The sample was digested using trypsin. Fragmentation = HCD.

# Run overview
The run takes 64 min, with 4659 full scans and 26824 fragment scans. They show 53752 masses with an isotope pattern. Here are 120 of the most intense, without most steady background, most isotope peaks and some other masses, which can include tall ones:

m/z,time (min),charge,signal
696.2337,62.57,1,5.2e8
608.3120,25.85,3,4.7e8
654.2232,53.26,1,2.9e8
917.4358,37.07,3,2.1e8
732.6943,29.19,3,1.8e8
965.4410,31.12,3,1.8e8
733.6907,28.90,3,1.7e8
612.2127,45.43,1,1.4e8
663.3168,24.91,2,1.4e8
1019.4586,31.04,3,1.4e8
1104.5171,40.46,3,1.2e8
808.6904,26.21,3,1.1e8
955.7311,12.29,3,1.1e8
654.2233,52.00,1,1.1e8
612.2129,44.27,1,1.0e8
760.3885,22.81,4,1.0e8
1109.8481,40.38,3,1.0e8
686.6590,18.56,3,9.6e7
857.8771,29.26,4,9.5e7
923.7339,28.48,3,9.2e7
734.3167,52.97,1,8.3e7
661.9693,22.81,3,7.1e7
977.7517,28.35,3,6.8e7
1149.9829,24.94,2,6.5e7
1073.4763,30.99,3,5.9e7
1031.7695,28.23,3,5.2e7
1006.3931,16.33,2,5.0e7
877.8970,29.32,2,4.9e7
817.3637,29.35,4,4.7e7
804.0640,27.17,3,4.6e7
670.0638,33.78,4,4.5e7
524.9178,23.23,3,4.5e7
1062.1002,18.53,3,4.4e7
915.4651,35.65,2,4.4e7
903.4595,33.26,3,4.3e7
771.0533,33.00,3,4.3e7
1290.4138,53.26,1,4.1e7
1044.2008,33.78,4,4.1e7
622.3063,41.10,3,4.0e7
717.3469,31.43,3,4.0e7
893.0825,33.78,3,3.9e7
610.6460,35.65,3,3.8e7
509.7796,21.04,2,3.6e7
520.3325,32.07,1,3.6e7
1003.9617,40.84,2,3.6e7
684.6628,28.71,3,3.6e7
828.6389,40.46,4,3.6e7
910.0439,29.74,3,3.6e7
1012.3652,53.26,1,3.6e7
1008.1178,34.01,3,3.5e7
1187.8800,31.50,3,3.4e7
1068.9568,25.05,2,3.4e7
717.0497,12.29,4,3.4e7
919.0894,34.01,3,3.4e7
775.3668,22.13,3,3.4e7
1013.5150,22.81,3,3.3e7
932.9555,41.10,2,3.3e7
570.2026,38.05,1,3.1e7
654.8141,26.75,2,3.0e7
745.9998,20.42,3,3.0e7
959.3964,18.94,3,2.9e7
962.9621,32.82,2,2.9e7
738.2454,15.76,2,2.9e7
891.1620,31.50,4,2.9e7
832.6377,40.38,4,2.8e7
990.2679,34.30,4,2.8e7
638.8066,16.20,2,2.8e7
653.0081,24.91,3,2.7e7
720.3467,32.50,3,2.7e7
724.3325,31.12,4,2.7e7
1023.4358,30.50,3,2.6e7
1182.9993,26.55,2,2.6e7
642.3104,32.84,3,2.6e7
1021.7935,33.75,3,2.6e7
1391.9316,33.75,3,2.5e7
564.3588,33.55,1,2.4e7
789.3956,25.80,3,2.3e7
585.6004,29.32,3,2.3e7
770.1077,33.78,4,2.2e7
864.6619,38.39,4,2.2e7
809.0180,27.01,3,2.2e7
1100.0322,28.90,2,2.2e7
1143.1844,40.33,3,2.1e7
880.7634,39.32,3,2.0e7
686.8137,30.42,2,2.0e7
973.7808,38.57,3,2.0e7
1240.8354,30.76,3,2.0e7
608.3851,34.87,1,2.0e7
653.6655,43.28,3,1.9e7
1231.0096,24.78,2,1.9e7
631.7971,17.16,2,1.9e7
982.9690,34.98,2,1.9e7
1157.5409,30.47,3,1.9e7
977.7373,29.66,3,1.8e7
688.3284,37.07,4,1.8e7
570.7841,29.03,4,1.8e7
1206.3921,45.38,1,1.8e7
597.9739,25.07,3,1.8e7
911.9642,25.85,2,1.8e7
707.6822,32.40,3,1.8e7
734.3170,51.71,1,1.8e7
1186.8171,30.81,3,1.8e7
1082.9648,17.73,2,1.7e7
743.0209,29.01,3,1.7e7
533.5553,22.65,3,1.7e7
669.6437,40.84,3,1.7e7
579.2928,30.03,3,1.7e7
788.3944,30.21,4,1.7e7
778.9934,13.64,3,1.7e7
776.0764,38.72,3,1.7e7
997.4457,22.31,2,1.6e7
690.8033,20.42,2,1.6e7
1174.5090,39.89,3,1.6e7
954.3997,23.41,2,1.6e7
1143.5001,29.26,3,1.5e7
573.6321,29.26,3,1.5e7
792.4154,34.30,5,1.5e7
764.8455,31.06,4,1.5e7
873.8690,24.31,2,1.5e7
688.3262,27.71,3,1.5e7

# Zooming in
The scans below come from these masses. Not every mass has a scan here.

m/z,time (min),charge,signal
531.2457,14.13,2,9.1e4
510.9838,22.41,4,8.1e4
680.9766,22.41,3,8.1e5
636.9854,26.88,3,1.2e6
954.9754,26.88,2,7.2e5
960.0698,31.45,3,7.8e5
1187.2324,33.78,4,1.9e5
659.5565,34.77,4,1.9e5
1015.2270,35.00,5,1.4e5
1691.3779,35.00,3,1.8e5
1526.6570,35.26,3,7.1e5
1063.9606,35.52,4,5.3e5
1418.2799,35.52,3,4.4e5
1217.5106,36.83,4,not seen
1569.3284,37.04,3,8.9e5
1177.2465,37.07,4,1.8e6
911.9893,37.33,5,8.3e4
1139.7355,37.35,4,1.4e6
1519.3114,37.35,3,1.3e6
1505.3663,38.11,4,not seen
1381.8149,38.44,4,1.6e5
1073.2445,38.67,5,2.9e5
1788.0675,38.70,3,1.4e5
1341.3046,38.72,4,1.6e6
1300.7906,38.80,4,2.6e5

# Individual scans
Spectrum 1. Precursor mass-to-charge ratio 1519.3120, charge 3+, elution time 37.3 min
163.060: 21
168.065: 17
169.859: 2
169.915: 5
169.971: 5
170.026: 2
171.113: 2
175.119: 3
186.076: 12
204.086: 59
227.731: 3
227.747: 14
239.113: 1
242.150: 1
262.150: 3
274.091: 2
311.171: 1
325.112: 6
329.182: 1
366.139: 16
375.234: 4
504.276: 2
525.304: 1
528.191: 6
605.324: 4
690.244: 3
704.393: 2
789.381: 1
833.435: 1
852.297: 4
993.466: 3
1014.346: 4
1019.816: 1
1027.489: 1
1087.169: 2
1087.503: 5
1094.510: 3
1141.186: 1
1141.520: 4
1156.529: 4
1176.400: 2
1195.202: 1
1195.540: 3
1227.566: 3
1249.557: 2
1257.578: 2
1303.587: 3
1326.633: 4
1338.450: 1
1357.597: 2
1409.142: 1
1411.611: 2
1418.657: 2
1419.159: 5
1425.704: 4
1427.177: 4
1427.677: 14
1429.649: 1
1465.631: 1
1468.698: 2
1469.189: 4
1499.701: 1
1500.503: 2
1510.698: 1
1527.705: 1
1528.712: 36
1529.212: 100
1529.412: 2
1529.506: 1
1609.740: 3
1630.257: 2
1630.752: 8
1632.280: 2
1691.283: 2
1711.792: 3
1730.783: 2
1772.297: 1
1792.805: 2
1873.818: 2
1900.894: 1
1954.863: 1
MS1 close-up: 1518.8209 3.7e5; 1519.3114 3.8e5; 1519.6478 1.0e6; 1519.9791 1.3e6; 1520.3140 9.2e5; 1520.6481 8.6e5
Top candidate: GIASLTMDTHEAVVGN[Glycan:HexNAc2Hex8]YTC[Carbamidomethyl]EVTELSR (prob. 90%)
Peak annotations:
| m/z | ion |
|---|---|
| 168.065 | HexNAc-2H2O oxonium |
| 171.113 | b2 |
| 175.119 | y1 |
| 186.076 | HexNAc-H2O oxonium |
| 204.086 | HexNAc oxonium |
| 239.113 | TH internal |
| 242.150 | b3 |
| 262.150 | y2 |
| 311.171 | b4-H2O |
| 329.182 | b4 |
| 366.139 | HexHexNAc oxonium |
| 375.234 | y3 |
| 504.276 | y4 |
| 525.304 | b6-H2O |
| 528.191 | Hex2HexNAc oxonium |
| 605.324 | y5 |
| 704.393 | y6 |
| 789.381 | b8 |
| 833.435 | y7 |
| 993.466 | y8 |
| 1027.489 | b10 |
| 1087.169 | Y2^3 |
| 1087.503 | Y2^3 isotope |
| 1094.510 | y9 |
| 1141.186 | Y3^3 |
| 1141.520 | Y3^3 isotope |
| 1156.529 | b11 |
| 1195.202 | Y4^3 |
| 1195.540 | Y4^3 isotope |
| 1227.566 | b12 |
| 1257.578 | y10 |
| 1326.633 | b13 |
| 1411.611 | y12-NH3 |
| 1425.704 | b14 |
| 1427.177 | Y0^2 |
| 1427.677 | Y0^2 isotope |
| 1527.705 | y13 |
| 1528.712 | Y1^2 |
| 1529.212 | Y1^2 isotope |
| 1609.740 | y14-NH3 |
| 1630.257 | Y2^2 |

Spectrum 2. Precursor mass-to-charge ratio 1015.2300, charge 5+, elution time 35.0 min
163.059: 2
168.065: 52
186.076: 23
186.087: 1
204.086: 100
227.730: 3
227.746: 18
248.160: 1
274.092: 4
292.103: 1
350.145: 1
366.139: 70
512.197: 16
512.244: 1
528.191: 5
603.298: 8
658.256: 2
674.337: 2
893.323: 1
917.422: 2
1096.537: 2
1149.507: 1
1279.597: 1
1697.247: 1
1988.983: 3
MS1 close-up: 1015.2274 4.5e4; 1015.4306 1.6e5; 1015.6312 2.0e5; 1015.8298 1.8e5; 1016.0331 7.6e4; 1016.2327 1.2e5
Top candidate: AVISLLN[Glycan:HexNAc6Hex7Fuc1NeuAc2]ETMNEAPEETK via the M+2 peak (prob. 90%)
Peak annotations:
| m/z | ion |
|---|---|
| 168.065 | HexNAc-2H2O oxonium |
| 186.076 | HexNAc-H2O oxonium |
| 204.086 | HexNAc oxonium |
| 248.160 | y2 |
| 274.092 | NeuAc-H2O oxonium |
| 292.103 | NeuAc oxonium |
| 366.139 | HexHexNAc oxonium |
| 512.197 | HexHexNAcFuc oxonium |
| 512.244 | Y3^5 |
| 528.191 | Hex2HexNAc oxonium |
| 603.298 | y5 |
| 674.337 | y6 |
| 917.422 | y8 |
| 1096.537 | Y1^2 |
| 1149.507 | y10 |
| 1988.983 | Y0 |

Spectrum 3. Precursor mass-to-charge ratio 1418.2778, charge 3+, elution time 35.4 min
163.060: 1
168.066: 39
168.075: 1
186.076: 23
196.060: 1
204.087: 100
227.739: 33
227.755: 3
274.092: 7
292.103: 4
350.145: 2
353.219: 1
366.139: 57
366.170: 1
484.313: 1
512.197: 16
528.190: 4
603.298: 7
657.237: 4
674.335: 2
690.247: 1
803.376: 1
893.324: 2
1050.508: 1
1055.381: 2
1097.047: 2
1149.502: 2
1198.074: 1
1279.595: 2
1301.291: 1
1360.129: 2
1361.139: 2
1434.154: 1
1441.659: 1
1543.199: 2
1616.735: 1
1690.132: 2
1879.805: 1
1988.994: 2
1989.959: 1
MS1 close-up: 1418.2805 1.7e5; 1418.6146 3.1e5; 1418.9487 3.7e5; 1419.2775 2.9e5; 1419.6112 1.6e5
Top candidate: AVISLLN[Glycan:HexNAc5Hex5Fuc1NeuAc1]ETMNEAPEETK via the M+1 peak (prob. 90%)
Peak annotations:
| m/z | ion |
|---|---|
| 168.066 | HexNAc-2H2O oxonium |
| 186.076 | HexNAc-H2O oxonium |
| 204.087 | HexNAc oxonium |
| 274.092 | NeuAc-H2O oxonium |
| 292.103 | NeuAc oxonium |
| 353.219 | b4-H2O |
| 366.139 | HexHexNAc oxonium |
| 484.313 | b5 |
| 512.197 | HexHexNAcFuc oxonium |
| 528.190 | Hex2HexNAc oxonium |
| 603.298 | y5 |
| 657.237 | HexHexNAcNeuAc oxonium |
| 674.335 | y6 |
| 803.376 | y7 |
| 1149.502 | y10 |
| 1198.074 | Y2^2 |
| 1360.129 | Y4^2 |
| 1988.994 | Y0 |

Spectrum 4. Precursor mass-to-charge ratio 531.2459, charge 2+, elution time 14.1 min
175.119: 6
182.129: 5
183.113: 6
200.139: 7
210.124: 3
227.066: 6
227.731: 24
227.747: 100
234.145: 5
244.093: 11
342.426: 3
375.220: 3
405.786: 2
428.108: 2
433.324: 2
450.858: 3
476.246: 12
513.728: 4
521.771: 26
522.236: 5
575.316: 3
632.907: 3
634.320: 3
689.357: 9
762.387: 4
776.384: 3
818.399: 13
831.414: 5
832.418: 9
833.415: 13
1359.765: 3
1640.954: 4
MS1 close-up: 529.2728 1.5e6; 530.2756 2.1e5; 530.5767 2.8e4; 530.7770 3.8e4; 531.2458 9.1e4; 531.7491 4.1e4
Top candidate: DQENVGNASK (prob. 99%)
Peak annotations:
| m/z | ion |
|---|---|
| 227.066 | b2-NH3 |
| 234.145 | y2 |
| 244.093 | b2 |
| 476.246 | y5 |
| 522.236 | prec-H2O^2 |
| 575.316 | y6 |
| 689.357 | y7 |
| 818.399 | y8 |

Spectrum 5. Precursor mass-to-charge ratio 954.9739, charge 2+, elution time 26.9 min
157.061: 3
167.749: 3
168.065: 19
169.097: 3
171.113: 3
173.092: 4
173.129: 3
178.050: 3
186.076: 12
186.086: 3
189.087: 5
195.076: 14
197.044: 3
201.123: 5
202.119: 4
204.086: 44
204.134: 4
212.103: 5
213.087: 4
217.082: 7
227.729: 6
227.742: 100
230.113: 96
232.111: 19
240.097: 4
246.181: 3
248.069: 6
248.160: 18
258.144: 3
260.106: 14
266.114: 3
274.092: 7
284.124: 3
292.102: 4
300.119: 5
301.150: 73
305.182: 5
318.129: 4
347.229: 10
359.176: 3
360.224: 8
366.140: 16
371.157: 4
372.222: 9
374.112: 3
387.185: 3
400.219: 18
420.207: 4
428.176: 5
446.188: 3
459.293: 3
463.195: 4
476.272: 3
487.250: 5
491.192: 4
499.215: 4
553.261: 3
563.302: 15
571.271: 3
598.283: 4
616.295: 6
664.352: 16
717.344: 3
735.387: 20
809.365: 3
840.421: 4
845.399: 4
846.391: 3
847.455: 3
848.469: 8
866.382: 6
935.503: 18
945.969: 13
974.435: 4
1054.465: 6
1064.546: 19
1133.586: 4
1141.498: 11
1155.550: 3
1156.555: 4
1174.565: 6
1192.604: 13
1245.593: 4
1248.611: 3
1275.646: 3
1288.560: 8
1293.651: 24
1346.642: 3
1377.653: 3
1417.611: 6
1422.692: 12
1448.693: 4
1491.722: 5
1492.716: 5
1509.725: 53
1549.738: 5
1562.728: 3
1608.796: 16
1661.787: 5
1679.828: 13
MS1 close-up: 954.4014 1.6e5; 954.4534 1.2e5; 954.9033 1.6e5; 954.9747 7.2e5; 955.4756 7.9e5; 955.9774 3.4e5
Top candidate: TQAVSETQESLATSEVTK (prob. 99%)
Peak annotations:
| m/z | ion |
|---|---|
| 171.113 | AV internal |
| 173.092 | AT internal |
| 173.129 | SL-CO internal |
| 189.087 | TS internal |
| 201.123 | SL internal |
| 202.119 | a2 |
| 212.103 | b2-H2O |
| 213.087 | b2-NH3 |
| 217.082 | SE internal |
| 230.113 | b2 |
| 248.160 | y2 |
| 258.144 | AVS internal |
| 284.124 | b3-NH3 |
| 300.119 | SET-H2O internal |
| 301.150 | b3 |
| 318.129 | SET internal |
| 347.229 | y3 |
| 372.222 | a4 |
| 387.185 | AVSE internal |
| 400.219 | b4 |
| 446.188 | SETQ internal |
| 476.272 | y4 |
| 487.250 | b5 |
| 563.302 | y5 |
| 598.283 | b6-H2O |
| 616.295 | b6 |
| 664.352 | y6 |
| 717.344 | b7 |
| 735.387 | y7 |
| 840.421 | y16^2 |
| 845.399 | b8 |
| 848.469 | y8 |
| 935.503 | y9 |
| 945.969 | prec-H2O^2 |
| 974.435 | b9 |
| 1064.546 | y10 |
| 1156.555 | b11-H2O |
| 1174.565 | b11 |
| 1192.604 | y11 |
| 1245.593 | b12 |
| 1275.646 | y12-H2O |
| 1293.651 | y12 |
| 1346.642 | b13 |
| 1422.692 | y13 |
| 1491.722 | y14-H2O |
| 1492.716 | y14-H2O isotope |
| 1509.725 | y14 |
| 1562.728 | b15 |
| 1608.796 | y15 |
| 1661.787 | b16 |
| 1679.828 | y16 |

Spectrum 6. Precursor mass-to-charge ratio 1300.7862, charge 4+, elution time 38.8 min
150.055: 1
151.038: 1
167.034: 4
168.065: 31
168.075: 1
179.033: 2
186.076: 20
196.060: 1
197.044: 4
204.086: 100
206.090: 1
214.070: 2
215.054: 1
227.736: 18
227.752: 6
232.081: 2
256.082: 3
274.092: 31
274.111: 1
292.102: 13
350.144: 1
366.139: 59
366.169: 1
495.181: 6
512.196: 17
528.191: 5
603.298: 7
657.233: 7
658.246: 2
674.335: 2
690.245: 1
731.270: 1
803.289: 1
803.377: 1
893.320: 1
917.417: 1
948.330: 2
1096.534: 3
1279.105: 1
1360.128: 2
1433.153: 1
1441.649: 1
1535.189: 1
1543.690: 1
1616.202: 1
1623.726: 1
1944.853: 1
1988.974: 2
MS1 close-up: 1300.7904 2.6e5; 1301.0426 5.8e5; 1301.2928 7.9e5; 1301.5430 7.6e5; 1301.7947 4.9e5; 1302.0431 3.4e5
Top candidate: AVISLLN[Glycan:HexNAc6Hex6Fuc1NeuAc3]ETMNEAPEETK via the M+1 peak (prob. 90%)
Peak annotations:
| m/z | ion |
|---|---|
| 168.065 | HexNAc-2H2O oxonium |
| 186.076 | HexNAc-H2O oxonium |
| 204.086 | HexNAc oxonium |
| 274.092 | NeuAc-H2O oxonium |
| 292.102 | NeuAc oxonium |
| 366.139 | HexHexNAc oxonium |
| 512.196 | HexHexNAcFuc oxonium |
| 528.191 | Hex2HexNAc oxonium |
| 603.298 | y5 |
| 657.233 | HexHexNAcNeuAc oxonium |
| 674.335 | y6 |
| 803.377 | y7 |
| 917.417 | y8 |
| 1096.534 | Y1^2 |
| 1279.105 | Y3^2 |
| 1360.128 | Y4^2 |
| 1988.974 | Y0 |

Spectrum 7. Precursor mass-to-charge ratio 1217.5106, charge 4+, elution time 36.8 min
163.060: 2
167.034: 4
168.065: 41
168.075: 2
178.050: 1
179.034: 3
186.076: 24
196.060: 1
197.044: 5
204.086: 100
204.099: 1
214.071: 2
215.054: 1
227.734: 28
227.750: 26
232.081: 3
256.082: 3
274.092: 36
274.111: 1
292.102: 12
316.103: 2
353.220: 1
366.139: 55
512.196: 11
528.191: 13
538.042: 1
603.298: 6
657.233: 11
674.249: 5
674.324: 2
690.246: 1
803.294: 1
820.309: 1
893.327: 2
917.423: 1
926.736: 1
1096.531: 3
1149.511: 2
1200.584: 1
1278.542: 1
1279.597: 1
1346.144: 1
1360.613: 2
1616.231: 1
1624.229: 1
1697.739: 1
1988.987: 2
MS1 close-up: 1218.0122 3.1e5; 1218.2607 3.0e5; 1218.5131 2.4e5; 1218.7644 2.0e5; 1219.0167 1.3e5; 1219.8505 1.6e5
Top candidate: AVISLLN[Glycan:HexNAc5Hex7Fuc1NeuAc2]ETMNEAPEETK (prob. 90%)
Peak annotations:
| m/z | ion |
|---|---|
| 168.065 | HexNAc-2H2O oxonium |
| 186.076 | HexNAc-H2O oxonium |
| 204.086 | HexNAc oxonium |
| 274.092 | NeuAc-H2O oxonium |
| 292.102 | NeuAc oxonium |
| 353.220 | b4-H2O |
| 366.139 | HexHexNAc oxonium |
| 512.196 | HexHexNAcFuc oxonium |
| 528.191 | Hex2HexNAc oxonium |
| 603.298 | y5 |
| 657.233 | HexHexNAcNeuAc oxonium |
| 674.324 | y6 |
| 917.423 | y8 |
| 1096.531 | Y1^2 |
| 1149.511 | y10 |
| 1278.542 | y11 |
| 1988.987 | Y0 |

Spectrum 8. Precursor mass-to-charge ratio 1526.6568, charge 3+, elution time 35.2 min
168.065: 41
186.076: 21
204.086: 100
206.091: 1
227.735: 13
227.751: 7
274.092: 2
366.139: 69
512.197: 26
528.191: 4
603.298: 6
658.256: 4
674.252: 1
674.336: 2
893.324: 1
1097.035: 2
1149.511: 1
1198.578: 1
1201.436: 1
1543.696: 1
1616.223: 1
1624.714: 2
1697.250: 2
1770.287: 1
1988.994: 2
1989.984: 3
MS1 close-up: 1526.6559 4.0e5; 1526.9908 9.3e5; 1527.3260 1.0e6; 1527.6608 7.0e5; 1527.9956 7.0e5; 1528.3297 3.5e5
Top candidate: unidentified

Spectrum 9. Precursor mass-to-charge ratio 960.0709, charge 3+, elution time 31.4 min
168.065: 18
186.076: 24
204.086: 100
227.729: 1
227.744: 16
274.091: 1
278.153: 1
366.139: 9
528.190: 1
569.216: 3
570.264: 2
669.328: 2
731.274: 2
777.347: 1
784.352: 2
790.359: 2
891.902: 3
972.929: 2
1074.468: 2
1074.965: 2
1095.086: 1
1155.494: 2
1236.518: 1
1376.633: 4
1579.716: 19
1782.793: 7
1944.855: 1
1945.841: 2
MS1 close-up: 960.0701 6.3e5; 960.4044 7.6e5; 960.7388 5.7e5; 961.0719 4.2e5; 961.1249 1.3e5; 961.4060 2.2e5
Top candidate: TN[Glycan:HexNAc5Hex3]YTIDVYEMK (prob. 90%)
Peak annotations:
| m/z | ion |
|---|---|
| 168.065 | HexNAc-2H2O oxonium |
| 186.076 | HexNAc-H2O oxonium |
| 204.086 | HexNAc oxonium |
| 278.153 | y2 |
| 366.139 | HexHexNAc oxonium |
| 528.190 | Hex2HexNAc oxonium |
| 570.264 | y4 |
| 669.328 | y5 |
| 784.352 | y6 |
| 790.359 | b7-NH3 |
| 891.902 | Y2^2 |
| 972.929 | Y3^2 |
| 1376.633 | Y0 |
| 1579.716 | Y1 |
| 1782.793 | Y2 |
| 1944.855 | Y3 |

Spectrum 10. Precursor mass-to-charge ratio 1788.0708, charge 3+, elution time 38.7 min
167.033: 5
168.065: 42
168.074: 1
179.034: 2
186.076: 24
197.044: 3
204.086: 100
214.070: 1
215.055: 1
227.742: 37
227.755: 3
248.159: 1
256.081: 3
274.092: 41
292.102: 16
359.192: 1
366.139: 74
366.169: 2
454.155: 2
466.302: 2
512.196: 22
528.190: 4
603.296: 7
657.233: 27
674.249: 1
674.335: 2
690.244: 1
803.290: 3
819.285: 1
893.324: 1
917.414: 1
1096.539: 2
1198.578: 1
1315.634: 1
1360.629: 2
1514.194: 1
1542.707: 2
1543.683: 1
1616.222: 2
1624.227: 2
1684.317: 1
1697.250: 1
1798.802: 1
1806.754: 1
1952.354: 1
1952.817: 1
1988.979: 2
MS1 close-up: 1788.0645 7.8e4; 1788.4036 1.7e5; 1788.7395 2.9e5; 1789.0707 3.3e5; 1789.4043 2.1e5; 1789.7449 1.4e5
Top candidate: AVISLLN[Glycan:HexNAc6Hex7Fuc1NeuAc3]ETMNEAPEETK via the M+1 peak (prob. 90%)
Peak annotations:
| m/z | ion |
|---|---|
| 168.065 | HexNAc-2H2O oxonium |
| 186.076 | HexNAc-H2O oxonium |
| 204.086 | HexNAc oxonium |
| 248.159 | y2 |
| 274.092 | NeuAc-H2O oxonium |
| 292.102 | NeuAc oxonium |
| 359.192 | y3-H2O |
| 366.139 | HexHexNAc oxonium |
| 466.302 | b5-H2O |
| 512.196 | HexHexNAcFuc oxonium |
| 528.190 | Hex2HexNAc oxonium |
| 603.296 | y5 |
| 657.233 | HexHexNAcNeuAc oxonium |
| 674.335 | y6 |
| 917.414 | y8 |
| 1096.539 | Y1^2 |
| 1315.634 | b12 |
| 1988.979 | Y0 |

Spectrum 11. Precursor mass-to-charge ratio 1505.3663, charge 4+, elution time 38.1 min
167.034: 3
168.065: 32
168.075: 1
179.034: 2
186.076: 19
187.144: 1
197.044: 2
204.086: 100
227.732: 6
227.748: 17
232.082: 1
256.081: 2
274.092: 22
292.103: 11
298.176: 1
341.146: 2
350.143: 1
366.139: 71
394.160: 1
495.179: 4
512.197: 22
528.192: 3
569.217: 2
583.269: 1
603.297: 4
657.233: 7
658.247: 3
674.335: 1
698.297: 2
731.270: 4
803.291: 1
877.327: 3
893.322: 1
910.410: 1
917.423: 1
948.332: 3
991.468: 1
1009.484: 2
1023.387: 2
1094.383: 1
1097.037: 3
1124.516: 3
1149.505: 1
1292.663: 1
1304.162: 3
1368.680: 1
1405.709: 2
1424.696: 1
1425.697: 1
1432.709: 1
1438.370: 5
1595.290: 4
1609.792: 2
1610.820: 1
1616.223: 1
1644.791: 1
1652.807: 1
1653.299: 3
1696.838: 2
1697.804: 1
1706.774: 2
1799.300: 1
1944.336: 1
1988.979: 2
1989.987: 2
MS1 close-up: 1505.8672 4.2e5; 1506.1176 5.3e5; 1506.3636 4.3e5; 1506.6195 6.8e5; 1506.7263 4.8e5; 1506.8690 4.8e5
Top candidate: unidentified

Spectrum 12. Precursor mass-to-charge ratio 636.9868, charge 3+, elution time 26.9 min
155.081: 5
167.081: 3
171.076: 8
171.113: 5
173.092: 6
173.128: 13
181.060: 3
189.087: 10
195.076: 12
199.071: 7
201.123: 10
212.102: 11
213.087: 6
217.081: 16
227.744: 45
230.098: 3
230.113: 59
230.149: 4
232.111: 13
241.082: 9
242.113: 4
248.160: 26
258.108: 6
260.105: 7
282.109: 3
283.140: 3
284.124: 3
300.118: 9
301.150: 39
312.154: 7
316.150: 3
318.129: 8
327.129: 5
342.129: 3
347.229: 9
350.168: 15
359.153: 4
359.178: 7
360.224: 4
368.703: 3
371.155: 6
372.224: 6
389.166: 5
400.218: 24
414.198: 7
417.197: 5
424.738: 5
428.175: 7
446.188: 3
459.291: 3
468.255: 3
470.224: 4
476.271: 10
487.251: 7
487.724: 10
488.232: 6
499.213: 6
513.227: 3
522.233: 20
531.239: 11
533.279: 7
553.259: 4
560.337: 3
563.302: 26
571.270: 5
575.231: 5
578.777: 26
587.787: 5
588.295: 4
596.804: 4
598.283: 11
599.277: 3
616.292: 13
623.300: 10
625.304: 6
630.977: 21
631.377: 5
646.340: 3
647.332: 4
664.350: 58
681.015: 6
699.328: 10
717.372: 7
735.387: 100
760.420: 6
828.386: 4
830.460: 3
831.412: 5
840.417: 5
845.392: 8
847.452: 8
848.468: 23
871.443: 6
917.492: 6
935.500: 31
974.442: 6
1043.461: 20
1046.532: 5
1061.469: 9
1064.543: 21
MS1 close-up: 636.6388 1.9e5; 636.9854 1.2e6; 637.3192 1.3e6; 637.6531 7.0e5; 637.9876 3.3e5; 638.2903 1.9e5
Same neutral mass as scan 5, at another charge and at about the same time. The peaks in common include scan 5's y4, y5, y6, y7, y8, y9, y10 and y16^2.
Top candidate: TQAVSETQESLATSEVTK (prob. 99%)
Peak annotations:
| m/z | ion |
|---|---|
| 155.081 | AT-H2O internal |
| 171.076 | TS-H2O internal |
| 171.113 | AV internal |
| 173.092 | AT internal |
| 173.128 | SL-CO internal |
| 189.087 | TS internal |
| 199.071 | SE-H2O internal |
| 201.123 | SL internal |
| 212.102 | b2-H2O |
| 213.087 | b2-NH3 |
| 217.081 | SE internal |
| 230.113 | b2 |
| 230.149 | y2-H2O |
| 248.160 | y2 |
| 258.108 | QE internal |
| 283.140 | b3-H2O |
| 284.124 | b3-NH3 |
| 300.118 | SET-H2O internal |
| 301.150 | b3 |
| 316.150 | VSE internal |
| 318.129 | SET internal |
| 347.229 | y3 |
| 359.153 | ETQ internal |
| 372.224 | a4 |
| 389.166 | ATSE internal |
| 400.218 | b4 |
| 417.197 | VSET internal |
| 424.738 | y8^2 |
| 446.188 | SETQ internal |
| 468.255 | y9^2 |
| 470.224 | b5-NH3 |
| 476.271 | y4 |
| 487.251 | b5 |
| 563.302 | y5 |
| 588.295 | y11-NH3^2 |
| 596.804 | y11^2 |
| 598.283 | b6-H2O |
| 616.292 | b6 |
| 630.977 | prec-H2O^3 |
| 646.340 | y6-H2O |
| 647.332 | y12^2 |
| 664.350 | y6 |
| 699.328 | b7-H2O |
| 717.372 | y7-H2O |
| 735.387 | y7 |
| 830.460 | y8-H2O |
| 831.412 | y16-H2O^2 |
| 840.417 | y16^2 |
| 845.392 | b8 |
| 848.468 | y8 |
| 917.492 | y9-H2O |
| 935.500 | y9 |
| 974.442 | b9 |
| 1043.461 | b10-H2O |
| 1046.532 | y10-H2O |
| 1061.469 | b10 |
| 1064.543 | y10 |

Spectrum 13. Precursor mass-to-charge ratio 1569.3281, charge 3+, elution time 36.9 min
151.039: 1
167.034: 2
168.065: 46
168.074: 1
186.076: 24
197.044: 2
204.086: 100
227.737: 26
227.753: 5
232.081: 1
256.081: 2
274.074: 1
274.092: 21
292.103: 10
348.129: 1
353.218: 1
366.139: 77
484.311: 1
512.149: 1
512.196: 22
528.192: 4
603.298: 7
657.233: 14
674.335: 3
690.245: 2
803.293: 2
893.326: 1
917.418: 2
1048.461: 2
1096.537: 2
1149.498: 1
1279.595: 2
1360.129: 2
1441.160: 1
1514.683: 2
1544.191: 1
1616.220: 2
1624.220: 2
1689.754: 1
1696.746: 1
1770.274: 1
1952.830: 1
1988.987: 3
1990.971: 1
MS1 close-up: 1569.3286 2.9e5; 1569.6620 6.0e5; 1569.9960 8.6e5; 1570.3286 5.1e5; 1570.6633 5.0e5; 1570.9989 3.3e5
Top candidate: AVISLLN[Glycan:HexNAc5Hex6Fuc1NeuAc2]ETMNEAPEETK via the M+1 peak (prob. 90%)
Peak annotations:
| m/z | ion |
|---|---|
| 168.065 | HexNAc-2H2O oxonium |
| 186.076 | HexNAc-H2O oxonium |
| 204.086 | HexNAc oxonium |
| 274.092 | NeuAc-H2O oxonium |
| 292.103 | NeuAc oxonium |
| 353.218 | b4-H2O |
| 366.139 | HexHexNAc oxonium |
| 484.311 | b5 |
| 512.196 | HexHexNAcFuc oxonium |
| 528.192 | Hex2HexNAc oxonium |
| 603.298 | y5 |
| 657.233 | HexHexNAcNeuAc oxonium |
| 674.335 | y6 |
| 917.418 | y8 |
| 1048.461 | y9 |
| 1096.537 | Y1^2 |
| 1149.498 | y10 |
| 1360.129 | Y4^2 |
| 1441.160 | Y5^2 |
| 1988.987 | Y0 |

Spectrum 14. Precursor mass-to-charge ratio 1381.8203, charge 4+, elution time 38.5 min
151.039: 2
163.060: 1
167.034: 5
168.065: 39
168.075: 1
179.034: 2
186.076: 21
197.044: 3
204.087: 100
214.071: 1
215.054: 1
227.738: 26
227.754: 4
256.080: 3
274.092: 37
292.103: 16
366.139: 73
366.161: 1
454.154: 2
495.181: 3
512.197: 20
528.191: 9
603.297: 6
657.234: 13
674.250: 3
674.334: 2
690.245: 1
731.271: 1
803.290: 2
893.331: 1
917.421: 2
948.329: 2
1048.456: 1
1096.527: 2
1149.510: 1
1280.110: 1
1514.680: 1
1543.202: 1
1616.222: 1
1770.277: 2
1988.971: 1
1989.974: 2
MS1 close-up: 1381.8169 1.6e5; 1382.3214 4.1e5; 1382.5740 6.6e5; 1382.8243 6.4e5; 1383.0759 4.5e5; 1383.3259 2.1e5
Top candidate: AVISLLN[Glycan:HexNAc6Hex8Fuc1NeuAc3]ETMNEAPEETK via the M+1 peak (prob. 90%)
Peak annotations:
| m/z | ion |
|---|---|
| 168.065 | HexNAc-2H2O oxonium |
| 186.076 | HexNAc-H2O oxonium |
| 204.087 | HexNAc oxonium |
| 274.092 | NeuAc-H2O oxonium |
| 292.103 | NeuAc oxonium |
| 366.139 | HexHexNAc oxonium |
| 512.197 | HexHexNAcFuc oxonium |
| 528.191 | Hex2HexNAc oxonium |
| 603.297 | y5 |
| 657.234 | HexHexNAcNeuAc oxonium |
| 674.334 | y6 |
| 917.421 | y8 |
| 1048.456 | y9 |
| 1096.527 | Y1^2 |
| 1149.510 | y10 |
| 1988.971 | Y0 |
| 1989.974 | Y0 isotope |

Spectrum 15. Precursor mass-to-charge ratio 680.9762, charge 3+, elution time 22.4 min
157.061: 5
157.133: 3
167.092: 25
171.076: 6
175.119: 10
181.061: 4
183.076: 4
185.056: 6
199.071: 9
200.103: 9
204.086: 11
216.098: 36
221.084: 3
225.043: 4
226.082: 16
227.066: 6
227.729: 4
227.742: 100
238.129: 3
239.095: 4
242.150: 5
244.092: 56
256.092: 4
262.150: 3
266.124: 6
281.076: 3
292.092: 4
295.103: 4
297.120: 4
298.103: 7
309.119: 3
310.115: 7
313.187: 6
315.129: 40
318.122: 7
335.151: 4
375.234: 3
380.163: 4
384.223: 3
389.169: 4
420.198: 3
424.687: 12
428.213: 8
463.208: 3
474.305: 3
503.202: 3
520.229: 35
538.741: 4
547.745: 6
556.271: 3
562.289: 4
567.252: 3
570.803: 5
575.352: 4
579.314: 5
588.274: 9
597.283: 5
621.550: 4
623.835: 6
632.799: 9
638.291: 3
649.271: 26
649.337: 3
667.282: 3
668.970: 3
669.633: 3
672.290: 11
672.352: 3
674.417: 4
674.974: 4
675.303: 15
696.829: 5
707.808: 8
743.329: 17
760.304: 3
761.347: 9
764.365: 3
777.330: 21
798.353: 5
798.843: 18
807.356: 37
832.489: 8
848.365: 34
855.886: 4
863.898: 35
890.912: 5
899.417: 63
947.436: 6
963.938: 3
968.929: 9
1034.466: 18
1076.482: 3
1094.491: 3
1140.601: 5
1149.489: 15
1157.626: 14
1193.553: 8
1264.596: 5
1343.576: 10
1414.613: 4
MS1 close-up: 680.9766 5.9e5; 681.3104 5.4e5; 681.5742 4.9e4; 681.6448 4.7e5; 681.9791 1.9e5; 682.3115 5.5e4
Top candidate: NEAIQAAH[Carbamidomethyl]DSVAQEGQC[Carbamidomethyl]R (prob. 90%)
Peak annotations:
| m/z | ion |
|---|---|
| 175.119 | y1 |
| 200.103 | QA internal |
| 216.098 | a2 |
| 226.082 | b2-H2O |
| 227.066 | b2-NH3 |
| 238.129 | AH[Carbamidomethyl]-CO internal |
| 242.150 | IQ internal |
| 244.092 | b2 |
| 266.124 | AH[Carbamidomethyl] internal |
| 297.120 | b3-H2O |
| 298.103 | b3-NH3 |
| 310.115 | H[Carbamidomethyl]D internal |
| 313.187 | AIQ internal |
| 315.129 | b3 |
| 318.122 | y2-NH3 |
| 335.151 | y2 |
| 380.163 | y6-H2O^2 |
| 384.223 | AIQA internal |
| 389.169 | y6^2 |
| 424.687 | y7^2 |
| 428.213 | b4 |
| 463.208 | y3 |
| 503.202 | y4-NH3 |
| 520.229 | y4 |
| 538.741 | b10-H2O^2 |
| 547.745 | b10^2 |
| 556.271 | b5 |
| 588.274 | b11-H2O^2 |
| 597.283 | b11^2 |
| 632.799 | b12^2 |
| 649.271 | y5 |
| 672.290 | y11^2 |
| 674.974 | prec-H2O^3 |
| 675.303 | prec-NH3^3 |
| 696.829 | b13^2 |
| 707.808 | y12^2 |
| 743.329 | y13^2 |
| 760.304 | y6-NH3 |
| 761.347 | b14^2 |
| 777.330 | y6 |
| 798.353 | y14-H2O^2 |
| 798.843 | y14-NH3^2 |
| 807.356 | y14^2 |
| 848.365 | y7 |
| 863.898 | y15^2 |
| 890.912 | y16-NH3^2 |
| 899.417 | y16^2 |
| 947.436 | y8 |
| 963.938 | y17^2 |
| 1034.466 | y9 |
| 1076.482 | b10-H2O |
| 1094.491 | b10 |
| 1149.489 | y10 |
| 1193.553 | b11 |
| 1264.596 | b12 |
| 1343.576 | y11 |
| 1414.613 | y12 |

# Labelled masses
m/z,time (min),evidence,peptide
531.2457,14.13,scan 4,DQENVGNASK
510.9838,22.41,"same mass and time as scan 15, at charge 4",NEAIQAAH[Carbamidomethyl]DSVAQEGQC[Carbamidomethyl]R
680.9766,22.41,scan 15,NEAIQAAH[Carbamidomethyl]DSVAQEGQC[Carbamidomethyl]R
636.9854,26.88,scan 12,TQAVSETQESLATSEVTK
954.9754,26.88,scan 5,TQAVSETQESLATSEVTK
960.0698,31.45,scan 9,TN[Glycan:HexNAc5Hex3]YTIDVYEMK
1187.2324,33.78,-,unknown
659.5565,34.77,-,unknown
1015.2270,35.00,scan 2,AVISLLN[Glycan:HexNAc6Hex7Fuc1NeuAc2]ETMNEAPEETK via the M+2 peak
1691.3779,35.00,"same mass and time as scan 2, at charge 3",AVISLLN[Glycan:HexNAc6Hex7Fuc1NeuAc2]ETMNEAPEETK via the M+2 peak
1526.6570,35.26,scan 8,unknown
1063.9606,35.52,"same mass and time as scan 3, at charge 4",AVISLLN[Glycan:HexNAc5Hex5Fuc1NeuAc1]ETMNEAPEETK via the M+1 peak
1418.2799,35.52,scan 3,AVISLLN[Glycan:HexNAc5Hex5Fuc1NeuAc1]ETMNEAPEETK via the M+1 peak
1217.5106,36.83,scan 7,AVISLLN[Glycan:HexNAc5Hex7Fuc1NeuAc2]ETMNEAPEETK
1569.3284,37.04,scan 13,AVISLLN[Glycan:HexNAc5Hex6Fuc1NeuAc2]ETMNEAPEETK via the M+1 peak
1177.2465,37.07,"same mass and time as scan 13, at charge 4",AVISLLN[Glycan:HexNAc5Hex6Fuc1NeuAc2]ETMNEAPEETK via the M+1 peak
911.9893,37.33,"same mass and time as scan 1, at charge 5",GIASLTMDTHEAVVGN[Glycan:HexNAc2Hex8]YTC[Carbamidomethyl]EVTELSR
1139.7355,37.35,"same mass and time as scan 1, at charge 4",GIASLTMDTHEAVVGN[Glycan:HexNAc2Hex8]YTC[Carbamidomethyl]EVTELSR
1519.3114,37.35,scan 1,GIASLTMDTHEAVVGN[Glycan:HexNAc2Hex8]YTC[Carbamidomethyl]EVTELSR
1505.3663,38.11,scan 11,unknown
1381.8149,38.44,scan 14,AVISLLN[Glycan:HexNAc6Hex8Fuc1NeuAc3]ETMNEAPEETK via the M+1 peak
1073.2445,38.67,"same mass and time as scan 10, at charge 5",AVISLLN[Glycan:HexNAc6Hex7Fuc1NeuAc3]ETMNEAPEETK via the M+1 peak
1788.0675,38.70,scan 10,AVISLLN[Glycan:HexNAc6Hex7Fuc1NeuAc3]ETMNEAPEETK via the M+1 peak
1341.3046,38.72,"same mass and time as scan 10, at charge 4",AVISLLN[Glycan:HexNAc6Hex7Fuc1NeuAc3]ETMNEAPEETK via the M+1 peak
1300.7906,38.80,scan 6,AVISLLN[Glycan:HexNAc6Hex6Fuc1NeuAc3]ETMNEAPEETK via the M+1 peak